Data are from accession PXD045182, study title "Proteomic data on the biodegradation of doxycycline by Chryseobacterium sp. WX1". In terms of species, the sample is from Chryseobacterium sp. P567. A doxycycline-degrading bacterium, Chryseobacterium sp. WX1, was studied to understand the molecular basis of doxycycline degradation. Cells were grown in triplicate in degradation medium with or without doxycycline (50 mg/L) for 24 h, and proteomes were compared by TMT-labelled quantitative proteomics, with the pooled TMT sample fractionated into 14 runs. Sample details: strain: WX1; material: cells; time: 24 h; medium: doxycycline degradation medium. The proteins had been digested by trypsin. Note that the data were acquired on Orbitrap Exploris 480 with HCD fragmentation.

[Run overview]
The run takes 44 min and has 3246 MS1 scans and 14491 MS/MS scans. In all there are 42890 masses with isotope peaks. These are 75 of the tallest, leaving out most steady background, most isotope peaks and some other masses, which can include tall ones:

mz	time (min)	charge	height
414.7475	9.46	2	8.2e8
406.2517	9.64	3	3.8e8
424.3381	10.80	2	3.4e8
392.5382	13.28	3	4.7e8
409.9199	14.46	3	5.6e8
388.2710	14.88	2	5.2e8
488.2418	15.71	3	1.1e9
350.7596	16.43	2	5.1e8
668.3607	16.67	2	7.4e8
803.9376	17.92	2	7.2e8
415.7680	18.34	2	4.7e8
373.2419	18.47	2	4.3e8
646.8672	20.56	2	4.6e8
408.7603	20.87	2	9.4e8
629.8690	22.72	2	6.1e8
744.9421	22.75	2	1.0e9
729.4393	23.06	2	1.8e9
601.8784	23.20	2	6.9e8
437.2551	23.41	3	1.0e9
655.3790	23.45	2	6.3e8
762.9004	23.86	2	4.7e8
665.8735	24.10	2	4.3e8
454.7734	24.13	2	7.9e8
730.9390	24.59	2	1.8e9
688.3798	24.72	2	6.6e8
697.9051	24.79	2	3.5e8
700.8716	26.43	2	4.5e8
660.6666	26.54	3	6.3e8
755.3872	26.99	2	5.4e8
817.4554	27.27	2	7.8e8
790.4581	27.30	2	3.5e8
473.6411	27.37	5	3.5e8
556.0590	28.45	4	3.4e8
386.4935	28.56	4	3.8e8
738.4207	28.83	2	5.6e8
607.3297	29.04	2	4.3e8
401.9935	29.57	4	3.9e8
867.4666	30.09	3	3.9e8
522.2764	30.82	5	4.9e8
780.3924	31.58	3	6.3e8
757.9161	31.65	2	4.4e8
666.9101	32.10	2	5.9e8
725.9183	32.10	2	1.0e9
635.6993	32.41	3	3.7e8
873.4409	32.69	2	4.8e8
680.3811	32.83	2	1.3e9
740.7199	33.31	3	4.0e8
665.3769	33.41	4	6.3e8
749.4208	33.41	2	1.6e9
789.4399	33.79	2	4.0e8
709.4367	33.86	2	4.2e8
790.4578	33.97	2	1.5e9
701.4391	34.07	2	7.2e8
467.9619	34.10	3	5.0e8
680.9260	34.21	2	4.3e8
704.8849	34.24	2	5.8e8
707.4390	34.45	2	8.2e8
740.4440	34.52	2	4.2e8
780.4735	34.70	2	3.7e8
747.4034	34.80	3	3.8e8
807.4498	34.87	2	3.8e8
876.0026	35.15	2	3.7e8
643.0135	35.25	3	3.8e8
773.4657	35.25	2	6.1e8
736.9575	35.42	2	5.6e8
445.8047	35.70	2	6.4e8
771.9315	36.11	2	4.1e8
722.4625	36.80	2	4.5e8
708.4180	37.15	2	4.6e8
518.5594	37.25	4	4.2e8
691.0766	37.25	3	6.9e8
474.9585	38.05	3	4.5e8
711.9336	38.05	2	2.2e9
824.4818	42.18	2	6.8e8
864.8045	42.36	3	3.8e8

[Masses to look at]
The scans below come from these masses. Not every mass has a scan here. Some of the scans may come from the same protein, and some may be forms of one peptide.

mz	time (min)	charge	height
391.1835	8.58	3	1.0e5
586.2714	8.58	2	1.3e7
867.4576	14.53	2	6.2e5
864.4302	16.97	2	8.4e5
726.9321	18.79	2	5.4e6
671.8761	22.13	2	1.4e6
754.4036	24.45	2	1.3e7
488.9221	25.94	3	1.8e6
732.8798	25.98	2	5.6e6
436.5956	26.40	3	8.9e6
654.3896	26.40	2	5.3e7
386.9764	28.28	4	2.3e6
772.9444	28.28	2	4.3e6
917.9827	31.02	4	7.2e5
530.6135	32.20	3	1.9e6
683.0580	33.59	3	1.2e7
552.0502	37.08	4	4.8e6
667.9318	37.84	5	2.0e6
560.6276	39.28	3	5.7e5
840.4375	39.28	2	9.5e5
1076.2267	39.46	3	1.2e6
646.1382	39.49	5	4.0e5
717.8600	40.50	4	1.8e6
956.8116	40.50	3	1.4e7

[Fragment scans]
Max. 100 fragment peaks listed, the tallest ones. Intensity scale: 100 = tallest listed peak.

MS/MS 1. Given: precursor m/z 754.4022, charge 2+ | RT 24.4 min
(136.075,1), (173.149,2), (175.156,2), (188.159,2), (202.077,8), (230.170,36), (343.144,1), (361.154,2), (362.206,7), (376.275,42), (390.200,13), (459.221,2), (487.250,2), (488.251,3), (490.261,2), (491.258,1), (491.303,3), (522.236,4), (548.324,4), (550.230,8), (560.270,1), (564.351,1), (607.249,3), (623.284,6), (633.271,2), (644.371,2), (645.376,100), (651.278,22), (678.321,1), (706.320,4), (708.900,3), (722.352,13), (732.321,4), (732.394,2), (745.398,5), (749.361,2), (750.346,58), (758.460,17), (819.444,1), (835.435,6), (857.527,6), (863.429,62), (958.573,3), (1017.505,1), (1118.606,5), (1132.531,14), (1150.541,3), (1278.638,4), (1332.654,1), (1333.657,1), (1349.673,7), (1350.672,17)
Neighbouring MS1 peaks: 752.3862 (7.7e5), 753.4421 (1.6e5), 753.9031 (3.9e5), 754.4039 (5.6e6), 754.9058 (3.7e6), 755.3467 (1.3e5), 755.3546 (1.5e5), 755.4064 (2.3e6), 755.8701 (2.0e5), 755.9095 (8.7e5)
Leading candidate: [+229.1629]-C[+57.0215]C[+57.0215]TVIPGDK[+229.1629]
Confidence: 99%
Protein: Bifunctional (P)ppGpp synthetase/guanosine-3',5'-bis(Diphosphate) 3'-pyrophosphohydrolase (EG352_00405, A0AAD0YPB6, Chryseobacterium indologenes)
Interpreted peaks: 230.170 intact tag; 343.144 int(C[+57.0215]TV-H2O); 361.154 int(C[+57.0215]TV); 362.206 a1; 376.275 y1; 390.200 b1; 491.303 y2; 522.236 a2; 548.324 y3; 550.230 b2; 623.284 a3; 633.271 b3-H2O; 645.376 y4; 651.278 b3; 722.352 a4; 745.398 precursor-H2O^2+; 750.346 b4; 758.460 y5; 835.435 a5; 857.527 y6; 863.429 b5; 958.573 y7; 1017.505 b7; 1118.606 y8; 1132.531 b8

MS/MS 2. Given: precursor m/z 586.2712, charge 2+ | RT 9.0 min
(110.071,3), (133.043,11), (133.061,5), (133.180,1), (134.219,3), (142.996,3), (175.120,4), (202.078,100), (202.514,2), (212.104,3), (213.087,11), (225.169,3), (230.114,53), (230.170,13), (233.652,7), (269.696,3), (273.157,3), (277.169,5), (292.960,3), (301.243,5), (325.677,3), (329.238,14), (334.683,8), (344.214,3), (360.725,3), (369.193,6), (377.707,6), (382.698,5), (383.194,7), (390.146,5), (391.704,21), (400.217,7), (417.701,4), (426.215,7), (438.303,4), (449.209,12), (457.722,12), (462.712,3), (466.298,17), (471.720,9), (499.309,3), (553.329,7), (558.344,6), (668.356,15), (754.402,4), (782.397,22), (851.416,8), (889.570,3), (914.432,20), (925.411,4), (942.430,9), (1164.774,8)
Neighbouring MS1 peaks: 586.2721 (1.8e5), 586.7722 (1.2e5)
Leading candidate: [+229.1629]-VHSDNC[+57.0215]PN
Confidence: 99%
Protein: Bifunctional (P)ppGpp synthetase/guanosine-3',5'-bis(Diphosphate) 3'-pyrophosphohydrolase (EG352_00405, A0AAD0YPB6, Chryseobacterium indologenes)
Interpreted peaks: 110.071 immonium H; 133.043 immonium C(cam); 133.061 y1; 212.104 y2-H2O; 213.087 y2-NH3; 230.114 y2; 230.170 intact tag; 301.243 a1; 325.677 b4-H2O^2+; 329.238 b1; 334.683 b4^2+; 382.698 b5-H2O^2+; 383.194 b5-NH3^2+; 390.146 y3; 391.704 b5^2+; 438.303 a2; 462.712 b6-H2O^2+; 466.298 b2; 471.720 b6^2+; 553.329 b3; 668.356 b4; 754.402 a5; 782.397 b5; 914.432 a6; 925.411 b6-NH3; 942.430 b6

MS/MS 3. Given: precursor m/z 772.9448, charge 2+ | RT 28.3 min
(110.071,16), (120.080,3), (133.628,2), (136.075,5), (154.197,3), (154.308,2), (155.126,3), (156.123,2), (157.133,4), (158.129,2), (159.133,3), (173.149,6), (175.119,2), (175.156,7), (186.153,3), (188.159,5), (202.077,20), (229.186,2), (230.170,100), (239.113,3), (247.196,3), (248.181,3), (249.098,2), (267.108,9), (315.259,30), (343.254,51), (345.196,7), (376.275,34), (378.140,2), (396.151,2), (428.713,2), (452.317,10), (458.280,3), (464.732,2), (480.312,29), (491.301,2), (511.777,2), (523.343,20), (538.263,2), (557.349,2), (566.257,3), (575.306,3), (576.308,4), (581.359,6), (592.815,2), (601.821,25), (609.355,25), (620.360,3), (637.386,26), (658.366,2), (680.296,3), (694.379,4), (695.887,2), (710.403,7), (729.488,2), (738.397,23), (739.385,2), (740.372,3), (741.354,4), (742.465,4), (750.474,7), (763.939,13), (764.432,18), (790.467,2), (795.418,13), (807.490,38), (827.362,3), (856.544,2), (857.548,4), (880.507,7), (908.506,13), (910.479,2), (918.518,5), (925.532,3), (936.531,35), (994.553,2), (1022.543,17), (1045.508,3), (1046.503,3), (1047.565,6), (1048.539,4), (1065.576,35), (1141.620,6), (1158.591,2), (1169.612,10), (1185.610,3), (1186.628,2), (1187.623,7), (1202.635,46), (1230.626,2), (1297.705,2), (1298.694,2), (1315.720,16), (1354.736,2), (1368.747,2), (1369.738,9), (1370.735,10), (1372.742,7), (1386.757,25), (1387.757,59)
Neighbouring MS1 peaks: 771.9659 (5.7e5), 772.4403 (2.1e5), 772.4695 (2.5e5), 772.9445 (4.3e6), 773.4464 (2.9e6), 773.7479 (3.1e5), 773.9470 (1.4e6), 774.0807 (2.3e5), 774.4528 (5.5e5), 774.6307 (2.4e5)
Leading candidate: [+229.1629]-LHEEGLNFK[+229.1629]
Confidence: 99%
Protein: a variant or close relative of Bifunctional (P)ppGpp synthetase/guanosine-3',5'-bis(Diphosphate) 3'-pyrophosphohydrolase (EG352_00405, A0AAD0YPB6, Chryseobacterium indologenes)
Interpreted peaks: 110.071 immonium H; 120.080 immonium F; 230.170 intact tag; 239.113 int(HE-CO); 249.098 int(HE-H2O); 267.108 int(HE); 315.259 a1; 343.254 b1; 376.275 y1; 378.140 int(HEE-H2O); 396.151 int(HEE); 452.317 a2; 480.312 b2; 511.777 b7^2+; 523.343 y2; 576.308 b8-H2O^2+; 581.359 a3; 592.815 y8-H2O^2+; 601.821 y8^2+; 609.355 b3; 620.360 y3-NH3; 637.386 y3; 710.403 a4; 738.397 b4; 750.474 y4; 763.939 precursor-H2O^2+; 764.432 precursor-NH3^2+; 790.467 y5-NH3; 795.418 b5; 807.490 y5; 880.507 a6; 908.506 b6; 918.518 y6-H2O; 936.531 y6; 994.553 a7; 1022.543 b7; 1047.565 y7-H2O; 1065.576 y7; 1141.620 a8; 1169.612 b8; 1185.610 y8-NH3; 1202.635 y8

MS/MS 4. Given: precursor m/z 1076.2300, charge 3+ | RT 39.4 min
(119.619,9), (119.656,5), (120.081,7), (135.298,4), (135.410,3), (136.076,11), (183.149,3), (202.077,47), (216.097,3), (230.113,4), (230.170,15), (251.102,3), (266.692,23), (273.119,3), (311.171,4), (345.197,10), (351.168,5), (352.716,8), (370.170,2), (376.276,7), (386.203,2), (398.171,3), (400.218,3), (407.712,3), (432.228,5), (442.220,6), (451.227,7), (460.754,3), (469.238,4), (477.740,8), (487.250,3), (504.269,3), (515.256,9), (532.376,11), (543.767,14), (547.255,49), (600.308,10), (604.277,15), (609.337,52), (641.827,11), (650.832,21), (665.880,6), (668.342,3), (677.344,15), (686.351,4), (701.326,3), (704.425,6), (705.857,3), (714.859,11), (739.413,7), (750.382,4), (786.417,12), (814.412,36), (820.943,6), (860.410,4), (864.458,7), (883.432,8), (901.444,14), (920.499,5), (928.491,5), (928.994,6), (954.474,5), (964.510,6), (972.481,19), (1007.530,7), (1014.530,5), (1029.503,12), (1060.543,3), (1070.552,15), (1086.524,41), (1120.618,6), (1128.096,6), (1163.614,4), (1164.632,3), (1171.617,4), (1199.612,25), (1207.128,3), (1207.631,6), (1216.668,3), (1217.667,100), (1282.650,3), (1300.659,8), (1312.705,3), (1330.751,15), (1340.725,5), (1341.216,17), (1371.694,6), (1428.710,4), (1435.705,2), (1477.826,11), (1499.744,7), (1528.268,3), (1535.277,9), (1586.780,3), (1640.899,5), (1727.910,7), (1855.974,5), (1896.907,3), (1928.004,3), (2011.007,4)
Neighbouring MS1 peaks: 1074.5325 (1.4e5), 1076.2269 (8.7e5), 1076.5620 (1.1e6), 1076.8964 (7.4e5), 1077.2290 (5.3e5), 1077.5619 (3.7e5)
Leading candidate: [+229.1629]-DSN[+0.9840]GPISAGGITAGASYFIPLSSEGDRK[+229.1629]
Confidence: 99%
Protein: Type IX secretion system membrane protein PorP/SprF (EU348_14020, A0A411DPK8, Chryseobacterium indologenes)
Interpreted peaks: 120.081 immonium F; 136.076 immonium Y; 216.097 int(SAG); 230.113 int(TAG); 230.170 intact tag; 251.102 int(SY); 266.692 y2^2+; 273.119 int(SAGG); 345.197 b1; 352.716 y4^2+; 376.276 y1; 398.171 int(SYF); 432.228 b2; 460.754 y6^2+; 504.269 y7^2+; 532.376 y2; 547.255 b3; 604.277 b4; 609.337 y9^2+; 665.880 y10^2+; 701.326 b5; 704.425 y4; 739.413 y11^2+; 786.417 a6; 814.412 b6; 820.943 y12^2+; 864.458 y13^2+; 883.432 b7-H2O; 901.444 b7; 920.499 y6; 928.491 y15^2+; 928.994 y15^2+ iso1; 954.474 b8-H2O; 972.481 b8; 1007.530 y7; 1014.530 y17^2+; 1029.503 b9; 1070.552 precursor-NH3^3+; 1086.524 b10; 1120.618 y8; 1128.096 y20^2+; 1163.614 y21^2+; 1171.617 a11; 1199.612 b11; 1207.128 y22^2+; 1207.631 y22^2+ iso1; 1217.667 y9; 1282.650 b12-H2O; 1300.659 b12; 1330.751 y10; 1371.694 b13; 1428.710 b14; 1477.826 y11; 1499.744 b15; 1586.780 b16; 1727.910 y13; 1855.974 y15; 1896.907 b18

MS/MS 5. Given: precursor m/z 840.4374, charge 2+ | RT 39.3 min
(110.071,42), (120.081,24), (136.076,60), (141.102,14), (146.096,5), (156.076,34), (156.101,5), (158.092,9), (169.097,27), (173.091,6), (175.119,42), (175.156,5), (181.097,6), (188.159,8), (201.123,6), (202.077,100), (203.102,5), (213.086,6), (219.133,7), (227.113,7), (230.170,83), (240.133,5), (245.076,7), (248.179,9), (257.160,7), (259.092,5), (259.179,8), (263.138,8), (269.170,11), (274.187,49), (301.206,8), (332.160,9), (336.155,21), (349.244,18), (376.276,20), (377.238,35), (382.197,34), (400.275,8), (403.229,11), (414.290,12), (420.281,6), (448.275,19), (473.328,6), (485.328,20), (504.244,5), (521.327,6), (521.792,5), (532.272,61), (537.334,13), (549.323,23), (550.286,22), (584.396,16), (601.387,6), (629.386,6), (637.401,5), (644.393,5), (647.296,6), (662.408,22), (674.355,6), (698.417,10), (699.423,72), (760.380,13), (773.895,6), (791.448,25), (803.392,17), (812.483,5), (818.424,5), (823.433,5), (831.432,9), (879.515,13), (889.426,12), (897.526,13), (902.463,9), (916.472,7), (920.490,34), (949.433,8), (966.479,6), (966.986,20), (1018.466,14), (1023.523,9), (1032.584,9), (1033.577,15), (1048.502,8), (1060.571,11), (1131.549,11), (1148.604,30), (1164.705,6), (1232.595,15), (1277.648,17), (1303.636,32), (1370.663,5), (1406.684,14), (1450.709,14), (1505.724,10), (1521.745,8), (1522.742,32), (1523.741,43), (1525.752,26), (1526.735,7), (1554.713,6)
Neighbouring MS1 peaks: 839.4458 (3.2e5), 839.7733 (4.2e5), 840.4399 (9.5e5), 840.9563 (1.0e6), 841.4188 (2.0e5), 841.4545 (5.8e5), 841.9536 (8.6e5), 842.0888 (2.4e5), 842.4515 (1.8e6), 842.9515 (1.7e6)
Leading candidate: [+229.1629]-FATLEELDEEVR
Confidence: 99%
Protein: Protein BatD (EU348_03840, A0A411DIY3, Chryseobacterium indologenes)
Interpreted peaks: 120.081 immonium F; 158.092 y1-NH3; 175.119 y1; 230.170 intact tag; 257.160 y2-NH3; 274.187 y2; 349.244 a1; 377.238 b1; 403.229 y3; 420.281 a2; 448.275 b2; 521.327 a3; 532.272 y4; 549.323 b3; 644.393 b4-H2O; 647.296 y5; 662.408 b4; 760.380 y6; 791.448 b5; 831.432 precursor-H2O^2+; 889.426 y7; 920.490 b6; 1018.466 y8; 1033.577 b7; 1131.549 y9; 1148.604 b8; 1232.595 y10; 1277.648 b9; 1303.636 y11; 1406.684 b10

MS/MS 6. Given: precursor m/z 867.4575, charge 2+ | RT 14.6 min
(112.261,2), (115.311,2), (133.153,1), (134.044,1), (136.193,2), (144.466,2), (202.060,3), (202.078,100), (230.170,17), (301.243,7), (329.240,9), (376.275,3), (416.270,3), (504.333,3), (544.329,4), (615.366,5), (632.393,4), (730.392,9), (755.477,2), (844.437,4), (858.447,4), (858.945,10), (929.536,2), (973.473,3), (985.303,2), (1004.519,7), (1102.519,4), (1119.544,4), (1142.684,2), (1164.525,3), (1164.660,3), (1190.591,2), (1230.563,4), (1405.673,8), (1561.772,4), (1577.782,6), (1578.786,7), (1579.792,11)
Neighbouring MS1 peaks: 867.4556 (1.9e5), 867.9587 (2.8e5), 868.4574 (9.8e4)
Leading candidate: [+229.1629]-VSQADNEEQQK[+229.1629]
Confidence: 99%
Protein: Alpha/beta hydrolase (EU348_07120, A0A411DL30, Chryseobacterium indologenes)
Interpreted peaks: 230.170 intact tag; 301.243 a1; 329.240 b1; 376.275 y1; 416.270 b2; 504.333 y2; 544.329 b3; 615.366 b4; 632.393 y3; 730.392 b5; 844.437 b6; 858.447 precursor-H2O^2+; 858.945 precursor-NH3^2+; 973.473 b7; 1004.519 y6; 1102.519 b8; 1119.544 y7; 1190.591 y8; 1405.673 y10

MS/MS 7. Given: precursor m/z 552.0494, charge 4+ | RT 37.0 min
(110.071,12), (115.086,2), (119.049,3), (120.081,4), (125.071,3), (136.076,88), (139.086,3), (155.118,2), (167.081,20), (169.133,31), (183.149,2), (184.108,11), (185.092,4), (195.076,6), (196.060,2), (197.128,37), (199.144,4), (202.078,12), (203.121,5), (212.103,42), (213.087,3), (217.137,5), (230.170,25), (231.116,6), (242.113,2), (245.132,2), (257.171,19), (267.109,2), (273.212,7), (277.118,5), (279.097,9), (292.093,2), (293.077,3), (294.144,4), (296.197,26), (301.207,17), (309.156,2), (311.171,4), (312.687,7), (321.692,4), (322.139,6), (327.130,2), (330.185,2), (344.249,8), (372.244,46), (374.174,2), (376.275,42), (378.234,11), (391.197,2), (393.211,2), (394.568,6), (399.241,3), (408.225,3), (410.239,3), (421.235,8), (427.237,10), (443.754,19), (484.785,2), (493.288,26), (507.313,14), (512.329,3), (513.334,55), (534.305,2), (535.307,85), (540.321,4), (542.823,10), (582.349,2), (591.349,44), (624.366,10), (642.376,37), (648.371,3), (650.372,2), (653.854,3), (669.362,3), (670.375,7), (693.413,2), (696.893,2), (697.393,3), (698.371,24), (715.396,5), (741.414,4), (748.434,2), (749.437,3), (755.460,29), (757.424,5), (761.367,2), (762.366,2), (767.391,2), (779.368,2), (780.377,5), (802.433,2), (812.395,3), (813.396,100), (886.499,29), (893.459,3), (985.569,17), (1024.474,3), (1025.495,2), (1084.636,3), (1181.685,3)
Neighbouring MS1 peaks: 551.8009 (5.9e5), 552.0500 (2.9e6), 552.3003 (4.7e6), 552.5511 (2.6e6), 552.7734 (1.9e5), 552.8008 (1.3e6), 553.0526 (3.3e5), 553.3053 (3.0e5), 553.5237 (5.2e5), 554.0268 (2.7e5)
Leading candidate: [+229.1629]-AAYYDPNPVVMLEHK[+229.1629]
Confidence: 99%
Protein: 3-methyl-2-oxobutanoate dehydrogenase (2-methylpropanoyl-transferring) (AOB46_04665, A0A0N0ZVR5, Chryseobacterium indologenes)
Interpreted peaks: 110.071 immonium H; 136.076 immonium Y; 169.133 int(PV-CO); 184.108 int(PN-CO); 185.092 int(DP-CO); 197.128 int(PV); 199.144 int(VV); 203.121 int(VM-CO); 212.103 int(PN); 213.087 int(DP); 217.137 int(ML-CO); 230.170 intact tag; 231.116 int(VM); 245.132 int(ML); 257.171 y2^2+; 267.109 int(EH); 273.212 a1; 279.097 int(YD); 296.197 int(PVV); 301.207 b1; 309.156 int(PNP); 311.171 int(NPV); 312.687 y3-H2O^2+; 321.692 y3^2+; 327.130 int(DPN); 330.185 int(VVM); 344.249 a2; 372.244 b2; 374.174 int(MLE); 376.275 y1; 378.234 y4^2+; 394.568 y8^3+; 408.225 int(PNPV); 410.239 int(NPVV); 427.237 int(PVVM); 443.754 y5^2+; 493.288 y6^2+; 507.313 a3; 513.334 y2; 534.305 y7-NH3^2+; 535.307 b3; 540.321 int(PVVML); 542.823 y7^2+; 582.349 y8-H2O^2+; 591.349 y8^2+; 624.366 y3-H2O; 642.376 y3; 648.371 y9^2+; 669.362 int(PVVMLE); 670.375 a4; 696.893 y10^2+; 697.393 y10^2+ iso1; 698.371 b4; 755.460 y4; 813.396 b5; 886.499 y5; 985.569 y6; 1084.636 y7; 1181.685 y8

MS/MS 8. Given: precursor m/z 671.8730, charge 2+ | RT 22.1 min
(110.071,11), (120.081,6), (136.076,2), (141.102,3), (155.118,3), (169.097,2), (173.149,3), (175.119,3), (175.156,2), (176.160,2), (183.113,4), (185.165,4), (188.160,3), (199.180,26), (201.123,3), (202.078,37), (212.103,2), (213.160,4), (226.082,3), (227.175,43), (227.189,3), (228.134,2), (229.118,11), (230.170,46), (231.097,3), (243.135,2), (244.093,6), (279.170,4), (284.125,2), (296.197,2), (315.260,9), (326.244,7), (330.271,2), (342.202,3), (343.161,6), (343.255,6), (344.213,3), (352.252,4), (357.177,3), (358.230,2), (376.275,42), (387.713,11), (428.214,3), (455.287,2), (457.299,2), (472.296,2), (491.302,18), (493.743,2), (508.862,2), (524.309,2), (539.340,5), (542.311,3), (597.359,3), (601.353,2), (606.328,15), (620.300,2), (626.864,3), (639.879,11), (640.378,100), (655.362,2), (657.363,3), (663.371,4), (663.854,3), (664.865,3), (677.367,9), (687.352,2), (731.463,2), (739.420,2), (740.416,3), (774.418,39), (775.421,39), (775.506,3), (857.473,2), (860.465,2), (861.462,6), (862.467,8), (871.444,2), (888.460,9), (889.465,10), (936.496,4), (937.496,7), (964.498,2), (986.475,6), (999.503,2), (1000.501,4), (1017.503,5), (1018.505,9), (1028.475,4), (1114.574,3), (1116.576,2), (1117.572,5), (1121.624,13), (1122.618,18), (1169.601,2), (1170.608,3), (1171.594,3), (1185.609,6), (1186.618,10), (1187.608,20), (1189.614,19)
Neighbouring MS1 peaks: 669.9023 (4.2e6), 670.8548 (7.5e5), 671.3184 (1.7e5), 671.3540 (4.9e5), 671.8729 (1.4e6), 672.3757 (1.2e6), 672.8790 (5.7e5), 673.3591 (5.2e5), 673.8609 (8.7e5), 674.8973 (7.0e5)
Leading candidate: ILVENPADDK[+229.1629]
Confidence: 99%
Protein: Dienelactone hydrolase family protein (EG352_00570, A0AAD0YSG1, Chryseobacterium indologenes)
Interpreted peaks: 199.180 a2; 227.175 b2; 230.170 intact tag; 284.125 int(PAD); 326.244 b3; 342.202 int(LVE); 343.161 int(VEN); 376.275 y1; 387.713 y5^2+; 455.287 b4; 491.302 y2; 606.328 y3; 677.367 y4; 774.418 y5; 775.421 y5 iso1; 871.444 y6-NH3; 888.460 y6; 889.465 y6 iso1; 999.503 y7-H2O; 1017.503 y7; 1116.576 y8

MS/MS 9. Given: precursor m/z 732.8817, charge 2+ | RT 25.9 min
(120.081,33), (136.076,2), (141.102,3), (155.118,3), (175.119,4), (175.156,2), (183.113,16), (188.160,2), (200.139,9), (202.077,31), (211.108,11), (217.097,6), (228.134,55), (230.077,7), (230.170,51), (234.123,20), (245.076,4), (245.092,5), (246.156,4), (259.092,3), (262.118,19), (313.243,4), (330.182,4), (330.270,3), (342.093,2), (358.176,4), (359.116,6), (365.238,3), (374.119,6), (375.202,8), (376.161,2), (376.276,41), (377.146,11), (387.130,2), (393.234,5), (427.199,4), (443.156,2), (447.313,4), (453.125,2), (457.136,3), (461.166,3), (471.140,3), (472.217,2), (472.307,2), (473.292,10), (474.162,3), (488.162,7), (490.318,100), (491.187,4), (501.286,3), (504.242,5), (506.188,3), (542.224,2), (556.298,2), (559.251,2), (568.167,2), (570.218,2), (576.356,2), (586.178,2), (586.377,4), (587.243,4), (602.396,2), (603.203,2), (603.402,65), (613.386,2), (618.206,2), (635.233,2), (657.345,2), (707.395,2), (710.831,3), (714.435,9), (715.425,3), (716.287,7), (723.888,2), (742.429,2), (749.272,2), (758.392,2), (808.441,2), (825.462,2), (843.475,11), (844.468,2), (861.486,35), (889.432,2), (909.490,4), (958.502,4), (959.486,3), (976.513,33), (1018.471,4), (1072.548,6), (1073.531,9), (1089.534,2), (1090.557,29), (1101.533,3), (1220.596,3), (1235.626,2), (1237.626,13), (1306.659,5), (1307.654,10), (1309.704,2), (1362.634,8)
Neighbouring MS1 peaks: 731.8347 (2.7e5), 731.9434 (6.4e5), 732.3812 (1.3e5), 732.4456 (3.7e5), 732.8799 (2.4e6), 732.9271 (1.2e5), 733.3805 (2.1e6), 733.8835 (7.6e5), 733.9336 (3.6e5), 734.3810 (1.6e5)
Leading candidate: INFNDEEINK[+229.1629]
Confidence: 99%
Protein: Bifunctional (P)ppGpp synthetase/guanosine-3',5'-bis(Diphosphate) 3'-pyrophosphohydrolase (EG352_00405, A0AAD0YPB6, Chryseobacterium indologenes)
Interpreted peaks: 120.081 immonium F; 200.139 a2; 211.108 b2-NH3; 228.134 b2; 230.077 int(ND); 230.170 intact tag; 234.123 int(NF-CO); 245.076 int(DE); 259.092 int(EE); 262.118 int(NF); 358.176 b3-NH3; 374.119 int(DEE); 375.202 b3; 376.161 int(NFN); 376.276 y1; 377.146 int(FND); 472.217 b4-NH3; 472.307 y2-H2O; 473.292 y2-NH3; 488.162 int(NDEE); 490.318 y2; 491.187 int(NFND); 506.188 int(FNDE); 586.377 y3-NH3; 587.243 b5-NH3; 603.402 y3; 714.435 y4-H2O; 715.425 y4-NH3; 716.287 b6-NH3; 843.475 y5-H2O; 844.468 y5-NH3; 861.486 y5; 958.502 y6-H2O; 959.486 y6-NH3; 976.513 y6; 1072.548 y7-H2O; 1073.531 y7-NH3; 1090.557 y7; 1220.596 y8-NH3; 1237.626 y8

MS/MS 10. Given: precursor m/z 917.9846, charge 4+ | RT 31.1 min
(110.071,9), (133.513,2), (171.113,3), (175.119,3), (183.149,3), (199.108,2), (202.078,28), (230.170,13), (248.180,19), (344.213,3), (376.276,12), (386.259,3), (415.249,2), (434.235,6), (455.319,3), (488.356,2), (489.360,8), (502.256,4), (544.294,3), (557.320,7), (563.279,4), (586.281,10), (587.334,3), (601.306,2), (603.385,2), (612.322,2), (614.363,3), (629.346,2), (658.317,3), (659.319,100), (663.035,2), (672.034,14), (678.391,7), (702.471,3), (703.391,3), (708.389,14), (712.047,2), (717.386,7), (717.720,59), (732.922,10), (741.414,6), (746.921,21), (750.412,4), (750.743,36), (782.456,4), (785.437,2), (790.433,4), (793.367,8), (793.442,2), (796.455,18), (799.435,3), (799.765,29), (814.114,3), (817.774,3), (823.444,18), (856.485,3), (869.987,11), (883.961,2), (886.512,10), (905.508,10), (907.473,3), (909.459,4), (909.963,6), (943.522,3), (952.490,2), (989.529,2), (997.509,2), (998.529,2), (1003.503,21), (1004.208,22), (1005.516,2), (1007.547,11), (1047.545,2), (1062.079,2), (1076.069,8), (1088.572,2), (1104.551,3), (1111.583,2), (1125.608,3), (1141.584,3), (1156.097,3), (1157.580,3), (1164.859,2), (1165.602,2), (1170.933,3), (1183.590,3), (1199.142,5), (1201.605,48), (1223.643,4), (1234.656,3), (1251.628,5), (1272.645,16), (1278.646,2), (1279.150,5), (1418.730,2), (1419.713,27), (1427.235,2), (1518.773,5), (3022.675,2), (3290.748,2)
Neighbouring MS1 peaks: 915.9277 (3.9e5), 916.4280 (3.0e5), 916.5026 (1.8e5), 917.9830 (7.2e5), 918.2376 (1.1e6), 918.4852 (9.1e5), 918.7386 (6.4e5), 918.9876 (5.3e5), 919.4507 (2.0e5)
Leading candidate: AK[+229.1629]NAEDPK[+229.1629]PETVM[+15.9949]QHVFAPTPITEETGTR
Confidence: 90%
Protein: 3-methyl-2-oxobutanoate dehydrogenase (2-methylpropanoyl-transferring) (AOB46_04665, A0A0N0ZVR5, Chryseobacterium indologenes)
Interpreted peaks: 110.071 immonium H; 171.113 int(PT-CO); 175.119 y1; 199.108 int(PT); 230.170 intact tag; 434.235 y4; 455.319 int(PK[+229.1629]); 502.256 y9^2+; 563.279 y5; 601.306 y11^2+; 629.346 b13^3+; 672.034 b14^3+; 717.720 b15^3+; 750.743 b16^3+; 782.456 int(PK[+229.1629]PET); 793.367 y7; 799.765 b17^3+; 823.444 b18^3+; 869.987 b12^2+; 943.522 b13^2+; 998.529 b14-H2O^2+; 1003.503 y9; 1007.547 b14^2+; 1076.069 b15^2+; 1104.551 y10; 1125.608 b16^2+; 1165.602 b28^3+; 1183.590 y11-H2O; 1199.142 b17^2+; 1201.605 y11; 1223.643 precursor^3+; 1234.656 b18^2+; 1272.645 y12; 1419.713 y13; 1518.773 y14

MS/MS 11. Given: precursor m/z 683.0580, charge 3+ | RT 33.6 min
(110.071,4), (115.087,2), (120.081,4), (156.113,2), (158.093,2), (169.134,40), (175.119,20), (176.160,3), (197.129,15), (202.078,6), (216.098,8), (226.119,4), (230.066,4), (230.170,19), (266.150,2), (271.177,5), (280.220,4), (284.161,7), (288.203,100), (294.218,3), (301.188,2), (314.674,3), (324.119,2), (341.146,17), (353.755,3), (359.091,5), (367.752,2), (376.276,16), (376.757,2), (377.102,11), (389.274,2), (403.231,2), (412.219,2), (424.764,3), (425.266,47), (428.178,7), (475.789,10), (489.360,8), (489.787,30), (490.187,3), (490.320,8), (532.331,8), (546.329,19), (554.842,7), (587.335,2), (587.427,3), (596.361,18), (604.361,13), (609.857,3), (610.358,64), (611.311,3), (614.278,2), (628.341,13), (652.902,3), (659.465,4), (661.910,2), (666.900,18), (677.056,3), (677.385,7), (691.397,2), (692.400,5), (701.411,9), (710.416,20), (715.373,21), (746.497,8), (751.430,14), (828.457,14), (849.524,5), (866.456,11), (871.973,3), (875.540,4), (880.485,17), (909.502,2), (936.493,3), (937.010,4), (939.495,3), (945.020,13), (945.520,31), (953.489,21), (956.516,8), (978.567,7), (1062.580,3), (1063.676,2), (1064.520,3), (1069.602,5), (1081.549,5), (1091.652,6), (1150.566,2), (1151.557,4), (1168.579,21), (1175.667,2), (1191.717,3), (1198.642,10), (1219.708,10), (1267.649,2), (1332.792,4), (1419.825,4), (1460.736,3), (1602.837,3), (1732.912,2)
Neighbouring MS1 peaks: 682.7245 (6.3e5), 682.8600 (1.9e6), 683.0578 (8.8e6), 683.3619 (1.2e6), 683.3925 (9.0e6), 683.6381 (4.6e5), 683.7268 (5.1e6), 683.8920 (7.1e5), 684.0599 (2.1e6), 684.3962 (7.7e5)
Leading candidate: [+229.1629]-K[+229.1629]FDELQISPQDIR
Confidence: 99%
Protein: Phenylacetate-coenzyme A ligase (EU348_20010, A0A411DSI5, Chryseobacterium indologenes)
Interpreted peaks: 120.081 immonium F; 158.093 y1-NH3; 175.119 y1; 226.119 int(PQ); 230.170 intact tag; 266.150 y4^2+; 271.177 y2-NH3; 288.203 y2; 294.218 b1^2+; 314.674 y5^2+; 341.146 int(PQD); 367.752 b2^2+; 403.231 y3; 425.266 b3^2+; 428.178 int(SPQD); 489.787 b4^2+; 546.329 b5^2+; 587.427 b1; 610.358 b6^2+; 611.311 y5-NH3; 628.341 y5; 666.900 b7^2+; 677.056 precursor-H2O^3+; 677.385 precursor-NH3^3+; 701.411 b8-H2O^2+; 710.416 b8^2+; 715.373 y6; 828.457 y7; 849.524 b3; 871.973 b11-NH3^2+; 880.485 b11^2+; 939.495 y8-NH3; 956.516 y8; 978.567 b4; 1069.602 y9; 1091.652 b5; 1191.717 a6; 1198.642 y10; 1219.708 b6; 1332.792 b7; 1419.825 b8; 1460.736 y12

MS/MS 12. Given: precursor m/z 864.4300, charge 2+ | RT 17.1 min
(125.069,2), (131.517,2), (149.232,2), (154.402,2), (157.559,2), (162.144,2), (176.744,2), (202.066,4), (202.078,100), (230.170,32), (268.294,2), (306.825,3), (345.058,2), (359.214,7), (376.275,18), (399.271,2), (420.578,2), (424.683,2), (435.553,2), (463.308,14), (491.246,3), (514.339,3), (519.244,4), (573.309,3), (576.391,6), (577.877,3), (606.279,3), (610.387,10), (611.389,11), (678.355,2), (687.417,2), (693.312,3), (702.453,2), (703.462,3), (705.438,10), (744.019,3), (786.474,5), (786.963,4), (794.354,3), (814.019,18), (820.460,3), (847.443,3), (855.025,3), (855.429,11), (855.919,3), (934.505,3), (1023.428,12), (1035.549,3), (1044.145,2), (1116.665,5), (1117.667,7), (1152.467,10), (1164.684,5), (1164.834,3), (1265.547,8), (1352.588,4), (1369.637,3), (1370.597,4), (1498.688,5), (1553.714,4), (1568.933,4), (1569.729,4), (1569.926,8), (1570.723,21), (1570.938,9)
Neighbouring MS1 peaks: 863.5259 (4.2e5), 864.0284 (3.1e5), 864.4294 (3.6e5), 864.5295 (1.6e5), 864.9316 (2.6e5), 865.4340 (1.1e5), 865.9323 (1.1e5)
Leading candidate: [+229.1629]-EC[+57.0215]SSTNDEISK[+229.1629]
Confidence: 99%
Protein: Biotin--[acetyl-CoA-carboxylase] ligase (EG352_16240, A0A1Z3W6V3, Chryseobacterium indologenes)
Interpreted peaks: 230.170 intact tag; 359.214 b1; 376.275 y1; 463.308 y2; 491.246 a2; 519.244 b2; 576.391 y3; 606.279 b3; 687.417 y4-H2O; 693.312 b4; 705.438 y4; 794.354 b5; 820.460 y5; 855.429 precursor-H2O^2+; 855.919 precursor-NH3^2+; 934.505 y6; 1023.428 b7; 1035.549 y7; 1152.467 b8; 1265.547 b9; 1352.588 b10; 1369.637 y10

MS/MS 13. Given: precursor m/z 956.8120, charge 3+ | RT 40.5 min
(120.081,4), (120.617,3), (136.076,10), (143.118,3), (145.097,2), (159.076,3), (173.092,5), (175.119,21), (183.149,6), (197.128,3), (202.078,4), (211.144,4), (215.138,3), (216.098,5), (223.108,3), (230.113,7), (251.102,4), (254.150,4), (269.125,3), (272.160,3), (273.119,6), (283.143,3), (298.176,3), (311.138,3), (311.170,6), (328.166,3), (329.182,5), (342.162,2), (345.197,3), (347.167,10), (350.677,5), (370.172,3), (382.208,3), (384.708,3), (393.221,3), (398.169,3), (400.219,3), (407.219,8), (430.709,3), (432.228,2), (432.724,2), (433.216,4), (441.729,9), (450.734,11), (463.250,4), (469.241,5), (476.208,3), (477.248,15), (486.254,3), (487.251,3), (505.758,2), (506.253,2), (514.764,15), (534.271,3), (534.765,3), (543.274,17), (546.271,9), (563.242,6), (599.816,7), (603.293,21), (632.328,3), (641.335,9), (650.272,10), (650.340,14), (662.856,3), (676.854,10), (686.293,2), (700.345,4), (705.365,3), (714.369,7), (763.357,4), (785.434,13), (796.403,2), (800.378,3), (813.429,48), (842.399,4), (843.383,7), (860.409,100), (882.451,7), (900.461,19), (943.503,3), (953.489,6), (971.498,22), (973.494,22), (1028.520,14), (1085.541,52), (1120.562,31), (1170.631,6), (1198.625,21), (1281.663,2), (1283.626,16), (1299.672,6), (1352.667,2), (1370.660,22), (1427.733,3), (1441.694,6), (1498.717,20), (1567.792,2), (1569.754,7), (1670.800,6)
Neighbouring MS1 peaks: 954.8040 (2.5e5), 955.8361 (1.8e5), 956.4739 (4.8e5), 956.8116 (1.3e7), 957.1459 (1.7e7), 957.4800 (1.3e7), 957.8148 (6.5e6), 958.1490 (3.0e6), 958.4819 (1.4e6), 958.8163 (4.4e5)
Leading candidate: [+229.1629]-DSNGPISAGGITAGASYFIPLSSEGDR
Confidence: 99%
Protein: Type IX secretion system membrane protein PorP/SprF (EU348_14020, A0A411DPK8, Chryseobacterium indologenes)
Interpreted peaks: 120.081 immonium F; 136.076 immonium Y; 145.097 int(TA-CO); 159.076 int(SA); 173.092 int(TA); 175.119 y1; 183.149 int(PI-CO); 197.128 int(IT-H2O); 211.144 int(PI); 215.138 int(IT); 216.098 int(SAG); 223.108 int(SY-CO); 230.113 int(TAG); 251.102 int(SY); 254.150 int(ISA-H2O); 269.125 int(NGP); 272.160 int(ISA); 273.119 y2-NH3; 283.143 int(YF-CO); 298.176 int(PIS); 311.138 int(YF); 329.182 int(ISAG); 345.197 b1; 347.167 y3; 382.208 int(NGPI); 398.169 int(SYF); 430.709 y8^2+; 432.228 b2; 476.208 y4; 487.251 y9^2+; 546.271 b3; 563.242 y5; 603.293 b4; 650.272 y6; 700.345 b5; 763.357 y7; 785.434 a6; 796.403 b6-NH3; 813.429 b6; 842.399 y8-H2O; 843.383 y8-NH3; 860.409 y8; 882.451 b7-H2O; 900.461 b7; 943.503 a8; 953.489 b8-H2O; 971.498 b8; 973.494 y9; 1028.520 b9; 1085.541 b10; 1120.562 y10; 1170.631 a11; 1198.625 b11; 1281.663 b12-H2O; 1283.626 y11; 1299.672 b12; 1370.660 y12; 1427.733 b14; 1441.694 y13; 1498.717 y14; 1567.792 b16-H2O; 1569.754 y15; 1670.800 y16

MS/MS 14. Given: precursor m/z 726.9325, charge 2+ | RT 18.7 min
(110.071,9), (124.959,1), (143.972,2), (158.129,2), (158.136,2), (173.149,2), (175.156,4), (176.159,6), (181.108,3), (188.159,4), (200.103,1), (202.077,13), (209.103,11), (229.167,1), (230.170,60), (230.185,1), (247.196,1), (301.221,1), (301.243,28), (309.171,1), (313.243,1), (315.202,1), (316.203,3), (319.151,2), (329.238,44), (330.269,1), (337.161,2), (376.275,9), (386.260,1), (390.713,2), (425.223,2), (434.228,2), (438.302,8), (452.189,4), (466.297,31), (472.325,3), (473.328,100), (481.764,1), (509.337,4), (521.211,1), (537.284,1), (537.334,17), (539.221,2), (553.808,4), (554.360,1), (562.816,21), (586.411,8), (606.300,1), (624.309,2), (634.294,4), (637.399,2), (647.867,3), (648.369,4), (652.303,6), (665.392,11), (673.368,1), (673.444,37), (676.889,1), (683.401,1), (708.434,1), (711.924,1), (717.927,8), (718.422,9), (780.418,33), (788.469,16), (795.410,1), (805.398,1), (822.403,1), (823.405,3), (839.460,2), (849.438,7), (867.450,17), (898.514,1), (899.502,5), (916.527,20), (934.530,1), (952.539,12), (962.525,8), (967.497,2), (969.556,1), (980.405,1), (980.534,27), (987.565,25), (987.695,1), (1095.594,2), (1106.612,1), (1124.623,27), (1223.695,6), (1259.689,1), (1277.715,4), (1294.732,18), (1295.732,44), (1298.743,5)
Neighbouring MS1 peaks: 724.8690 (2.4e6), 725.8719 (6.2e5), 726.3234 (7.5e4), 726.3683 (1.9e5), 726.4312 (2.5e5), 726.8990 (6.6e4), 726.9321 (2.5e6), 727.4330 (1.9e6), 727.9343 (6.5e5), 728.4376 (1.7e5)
Leading candidate: [+229.1629]-VHAQDSLPK[+229.1629]
Confidence: 99%
Protein: Phenylacetate-coenzyme A ligase (EU348_20010, A0A411DSI5, Chryseobacterium indologenes)
Interpreted peaks: 110.071 immonium H; 181.108 int(HA-CO); 200.103 int(AQ); 209.103 int(HA); 230.170 intact tag; 301.243 a1; 329.238 b1; 337.161 int(HAQ); 376.275 y1; 390.713 b5^2+; 425.223 b6-H2O^2+; 434.228 b6^2+; 438.302 a2; 452.189 int(HAQD); 466.297 b2; 473.328 y2; 481.764 b7-H2O^2+; 509.337 a3; 537.334 b3; 553.808 y8-H2O^2+; 562.816 y8^2+; 586.411 y3; 637.399 a4; 648.369 b4-NH3; 665.392 b4; 673.444 y4; 717.927 precursor-H2O^2+; 718.422 precursor-NH3^2+; 780.418 b5; 788.469 y5; 839.460 a6; 849.438 b6-H2O; 867.450 b6; 898.514 y6-H2O; 899.502 y6-NH3; 916.527 y6; 952.539 a7; 962.525 b7-H2O; 969.556 y7-H2O; 980.534 b7; 987.565 y7; 1106.612 y8-H2O; 1124.623 y8

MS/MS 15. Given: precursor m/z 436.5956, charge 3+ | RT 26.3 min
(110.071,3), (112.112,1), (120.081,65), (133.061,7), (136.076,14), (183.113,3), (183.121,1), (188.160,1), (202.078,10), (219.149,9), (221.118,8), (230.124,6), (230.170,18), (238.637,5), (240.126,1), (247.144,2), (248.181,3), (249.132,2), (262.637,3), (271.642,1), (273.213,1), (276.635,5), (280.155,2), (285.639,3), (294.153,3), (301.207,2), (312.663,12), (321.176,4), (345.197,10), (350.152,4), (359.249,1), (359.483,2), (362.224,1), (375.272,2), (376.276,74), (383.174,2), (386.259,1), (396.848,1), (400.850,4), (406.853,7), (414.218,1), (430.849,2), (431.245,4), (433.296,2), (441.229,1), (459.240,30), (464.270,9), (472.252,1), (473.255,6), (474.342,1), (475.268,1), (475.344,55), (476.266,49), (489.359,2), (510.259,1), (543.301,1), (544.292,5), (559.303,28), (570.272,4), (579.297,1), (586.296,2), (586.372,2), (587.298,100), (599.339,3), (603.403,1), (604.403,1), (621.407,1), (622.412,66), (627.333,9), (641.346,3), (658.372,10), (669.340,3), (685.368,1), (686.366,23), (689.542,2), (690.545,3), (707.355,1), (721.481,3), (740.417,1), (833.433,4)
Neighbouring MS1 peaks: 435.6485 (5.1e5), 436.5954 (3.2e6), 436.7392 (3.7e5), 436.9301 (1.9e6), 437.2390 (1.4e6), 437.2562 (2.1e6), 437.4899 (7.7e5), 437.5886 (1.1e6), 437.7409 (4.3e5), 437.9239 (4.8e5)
Leading candidate: [+229.1629]-DNQVFVK[+229.1629]
Confidence: 99%
Protein: NifU family protein (AOB46_17675, A0A0N1KRZ3, Chryseobacterium indologenes)
Interpreted peaks: 120.081 immonium F; 219.149 int(VF-CO); 230.170 intact tag; 247.144 int(VF); 345.197 b1; 359.249 y1-NH3; 376.276 y1; 431.245 a2; 441.229 b2-H2O; 459.240 b2; 475.344 y2; 559.303 a3; 570.272 b3-NH3; 587.298 b3; 604.403 y3-H2O; 622.412 y3; 658.372 a4; 669.340 b4-NH3; 686.366 b4; 721.481 y4; 833.433 b5

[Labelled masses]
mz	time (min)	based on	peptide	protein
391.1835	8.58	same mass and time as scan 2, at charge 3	[+229.1629]-VHSDNC[+57.0215]PN	Bifunctional (P)ppGpp synthetase/guanosine-3',5'-bis(Diphosphate) 3'-pyrophosphohydrolase (A0AAD0YPB6)
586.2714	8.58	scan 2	[+229.1629]-VHSDNC[+57.0215]PN	Bifunctional (P)ppGpp synthetase/guanosine-3',5'-bis(Diphosphate) 3'-pyrophosphohydrolase (A0AAD0YPB6)
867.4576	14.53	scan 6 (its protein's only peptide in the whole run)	[+229.1629]-VSQADNEEQQK[+229.1629]	Alpha/beta hydrolase (A0A411DL30) (rests on one peptide)
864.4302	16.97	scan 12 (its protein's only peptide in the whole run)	[+229.1629]-EC[+57.0215]SSTNDEISK[+229.1629]	Biotin--[acetyl-CoA-carboxylase] ligase (A0A1Z3W6V3) (rests on one peptide)
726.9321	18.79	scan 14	[+229.1629]-VHAQDSLPK[+229.1629]	Phenylacetate-coenzyme A ligase (A0A411DSI5)
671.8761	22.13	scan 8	ILVENPADDK[+229.1629]	Dienelactone hydrolase family protein (A0AAD0YSG1)
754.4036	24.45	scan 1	[+229.1629]-C[+57.0215]C[+57.0215]TVIPGDK[+229.1629]	Bifunctional (P)ppGpp synthetase/guanosine-3',5'-bis(Diphosphate) 3'-pyrophosphohydrolase (A0AAD0YPB6)
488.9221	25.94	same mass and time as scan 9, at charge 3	INFNDEEINK[+229.1629]	Bifunctional (P)ppGpp synthetase/guanosine-3',5'-bis(Diphosphate) 3'-pyrophosphohydrolase (A0AAD0YPB6)
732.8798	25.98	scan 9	INFNDEEINK[+229.1629]	Bifunctional (P)ppGpp synthetase/guanosine-3',5'-bis(Diphosphate) 3'-pyrophosphohydrolase (A0AAD0YPB6)
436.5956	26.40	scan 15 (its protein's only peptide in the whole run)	[+229.1629]-DNQVFVK[+229.1629]	NifU family protein (A0A0N1KRZ3) (rests on one peptide)
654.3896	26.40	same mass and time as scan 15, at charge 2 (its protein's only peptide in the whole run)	[+229.1629]-DNQVFVK[+229.1629]	NifU family protein (A0A0N1KRZ3) (rests on one peptide)
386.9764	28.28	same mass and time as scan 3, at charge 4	[+229.1629]-LHEEGLNFK[+229.1629]	a variant or close relative of Bifunctional (P)ppGpp synthetase/guanosine-3',5'-bis(Diphosphate) 3'-pyrophosphohydrolase (A0AAD0YPB6)
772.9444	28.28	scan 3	[+229.1629]-LHEEGLNFK[+229.1629]	a variant or close relative of Bifunctional (P)ppGpp synthetase/guanosine-3',5'-bis(Diphosphate) 3'-pyrophosphohydrolase (A0AAD0YPB6)
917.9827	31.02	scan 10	AK[+229.1629]NAEDPK[+229.1629]PETVM[+15.9949]QHVFAPTPITEETGTR	3-methyl-2-oxobutanoate dehydrogenase (2-methylpropanoyl-transferring) (A0A0N0ZVR5)
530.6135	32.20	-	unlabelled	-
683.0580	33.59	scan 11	[+229.1629]-K[+229.1629]FDELQISPQDIR	Phenylacetate-coenzyme A ligase (A0A411DSI5)
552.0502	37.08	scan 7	[+229.1629]-AAYYDPNPVVMLEHK[+229.1629]	3-methyl-2-oxobutanoate dehydrogenase (2-methylpropanoyl-transferring) (A0A0N0ZVR5)
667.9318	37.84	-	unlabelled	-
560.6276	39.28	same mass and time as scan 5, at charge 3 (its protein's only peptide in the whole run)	[+229.1629]-FATLEELDEEVR	Protein BatD (A0A411DIY3) (rests on one peptide)
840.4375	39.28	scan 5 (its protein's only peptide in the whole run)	[+229.1629]-FATLEELDEEVR	Protein BatD (A0A411DIY3) (rests on one peptide)
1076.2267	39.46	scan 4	[+229.1629]-DSN[+0.9840]GPISAGGITAGASYFIPLSSEGDRK[+229.1629]	Type IX secretion system membrane protein PorP/SprF (A0A411DPK8)
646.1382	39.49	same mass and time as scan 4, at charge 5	[+229.1629]-DSN[+0.9840]GPISAGGITAGASYFIPLSSEGDRK[+229.1629]	Type IX secretion system membrane protein PorP/SprF (A0A411DPK8)
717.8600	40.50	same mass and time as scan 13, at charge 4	[+229.1629]-DSNGPISAGGITAGASYFIPLSSEGDR	Type IX secretion system membrane protein PorP/SprF (A0A411DPK8)
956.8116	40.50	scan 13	[+229.1629]-DSNGPISAGGITAGASYFIPLSSEGDR	Type IX secretion system membrane protein PorP/SprF (A0A411DPK8)

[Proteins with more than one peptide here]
- Scans 1, 2, 3 and 9: 4 peptides of Bifunctional (P)ppGpp synthetase/guanosine-3',5'-bis(Diphosphate) 3'-pyrophosphohydrolase (EG352_00405, A0AAD0YPB6, Chryseobacterium indologenes) or of its close relatives.
- Scans 4 and 13: 2 peptides of Type IX secretion system membrane protein PorP/SprF (EU348_14020, A0A411DPK8, Chryseobacterium indologenes). These scans cover residues 89-116 of its 316 residues.
- Scans 7 and 10: 2 peptides of 3-methyl-2-oxobutanoate dehydrogenase (2-methylpropanoyl-transferring) (AOB46_04665, A0A0N0ZVR5, Chryseobacterium indologenes). These scans cover residues 318-346 and 511-525 of its 690 residues.
- Scans 11 and 14: 2 peptides of Phenylacetate-coenzyme A ligase (EU348_20010, A0A411DSI5, Chryseobacterium indologenes). These scans cover residues 38-50 and 418-426 of its 438 residues.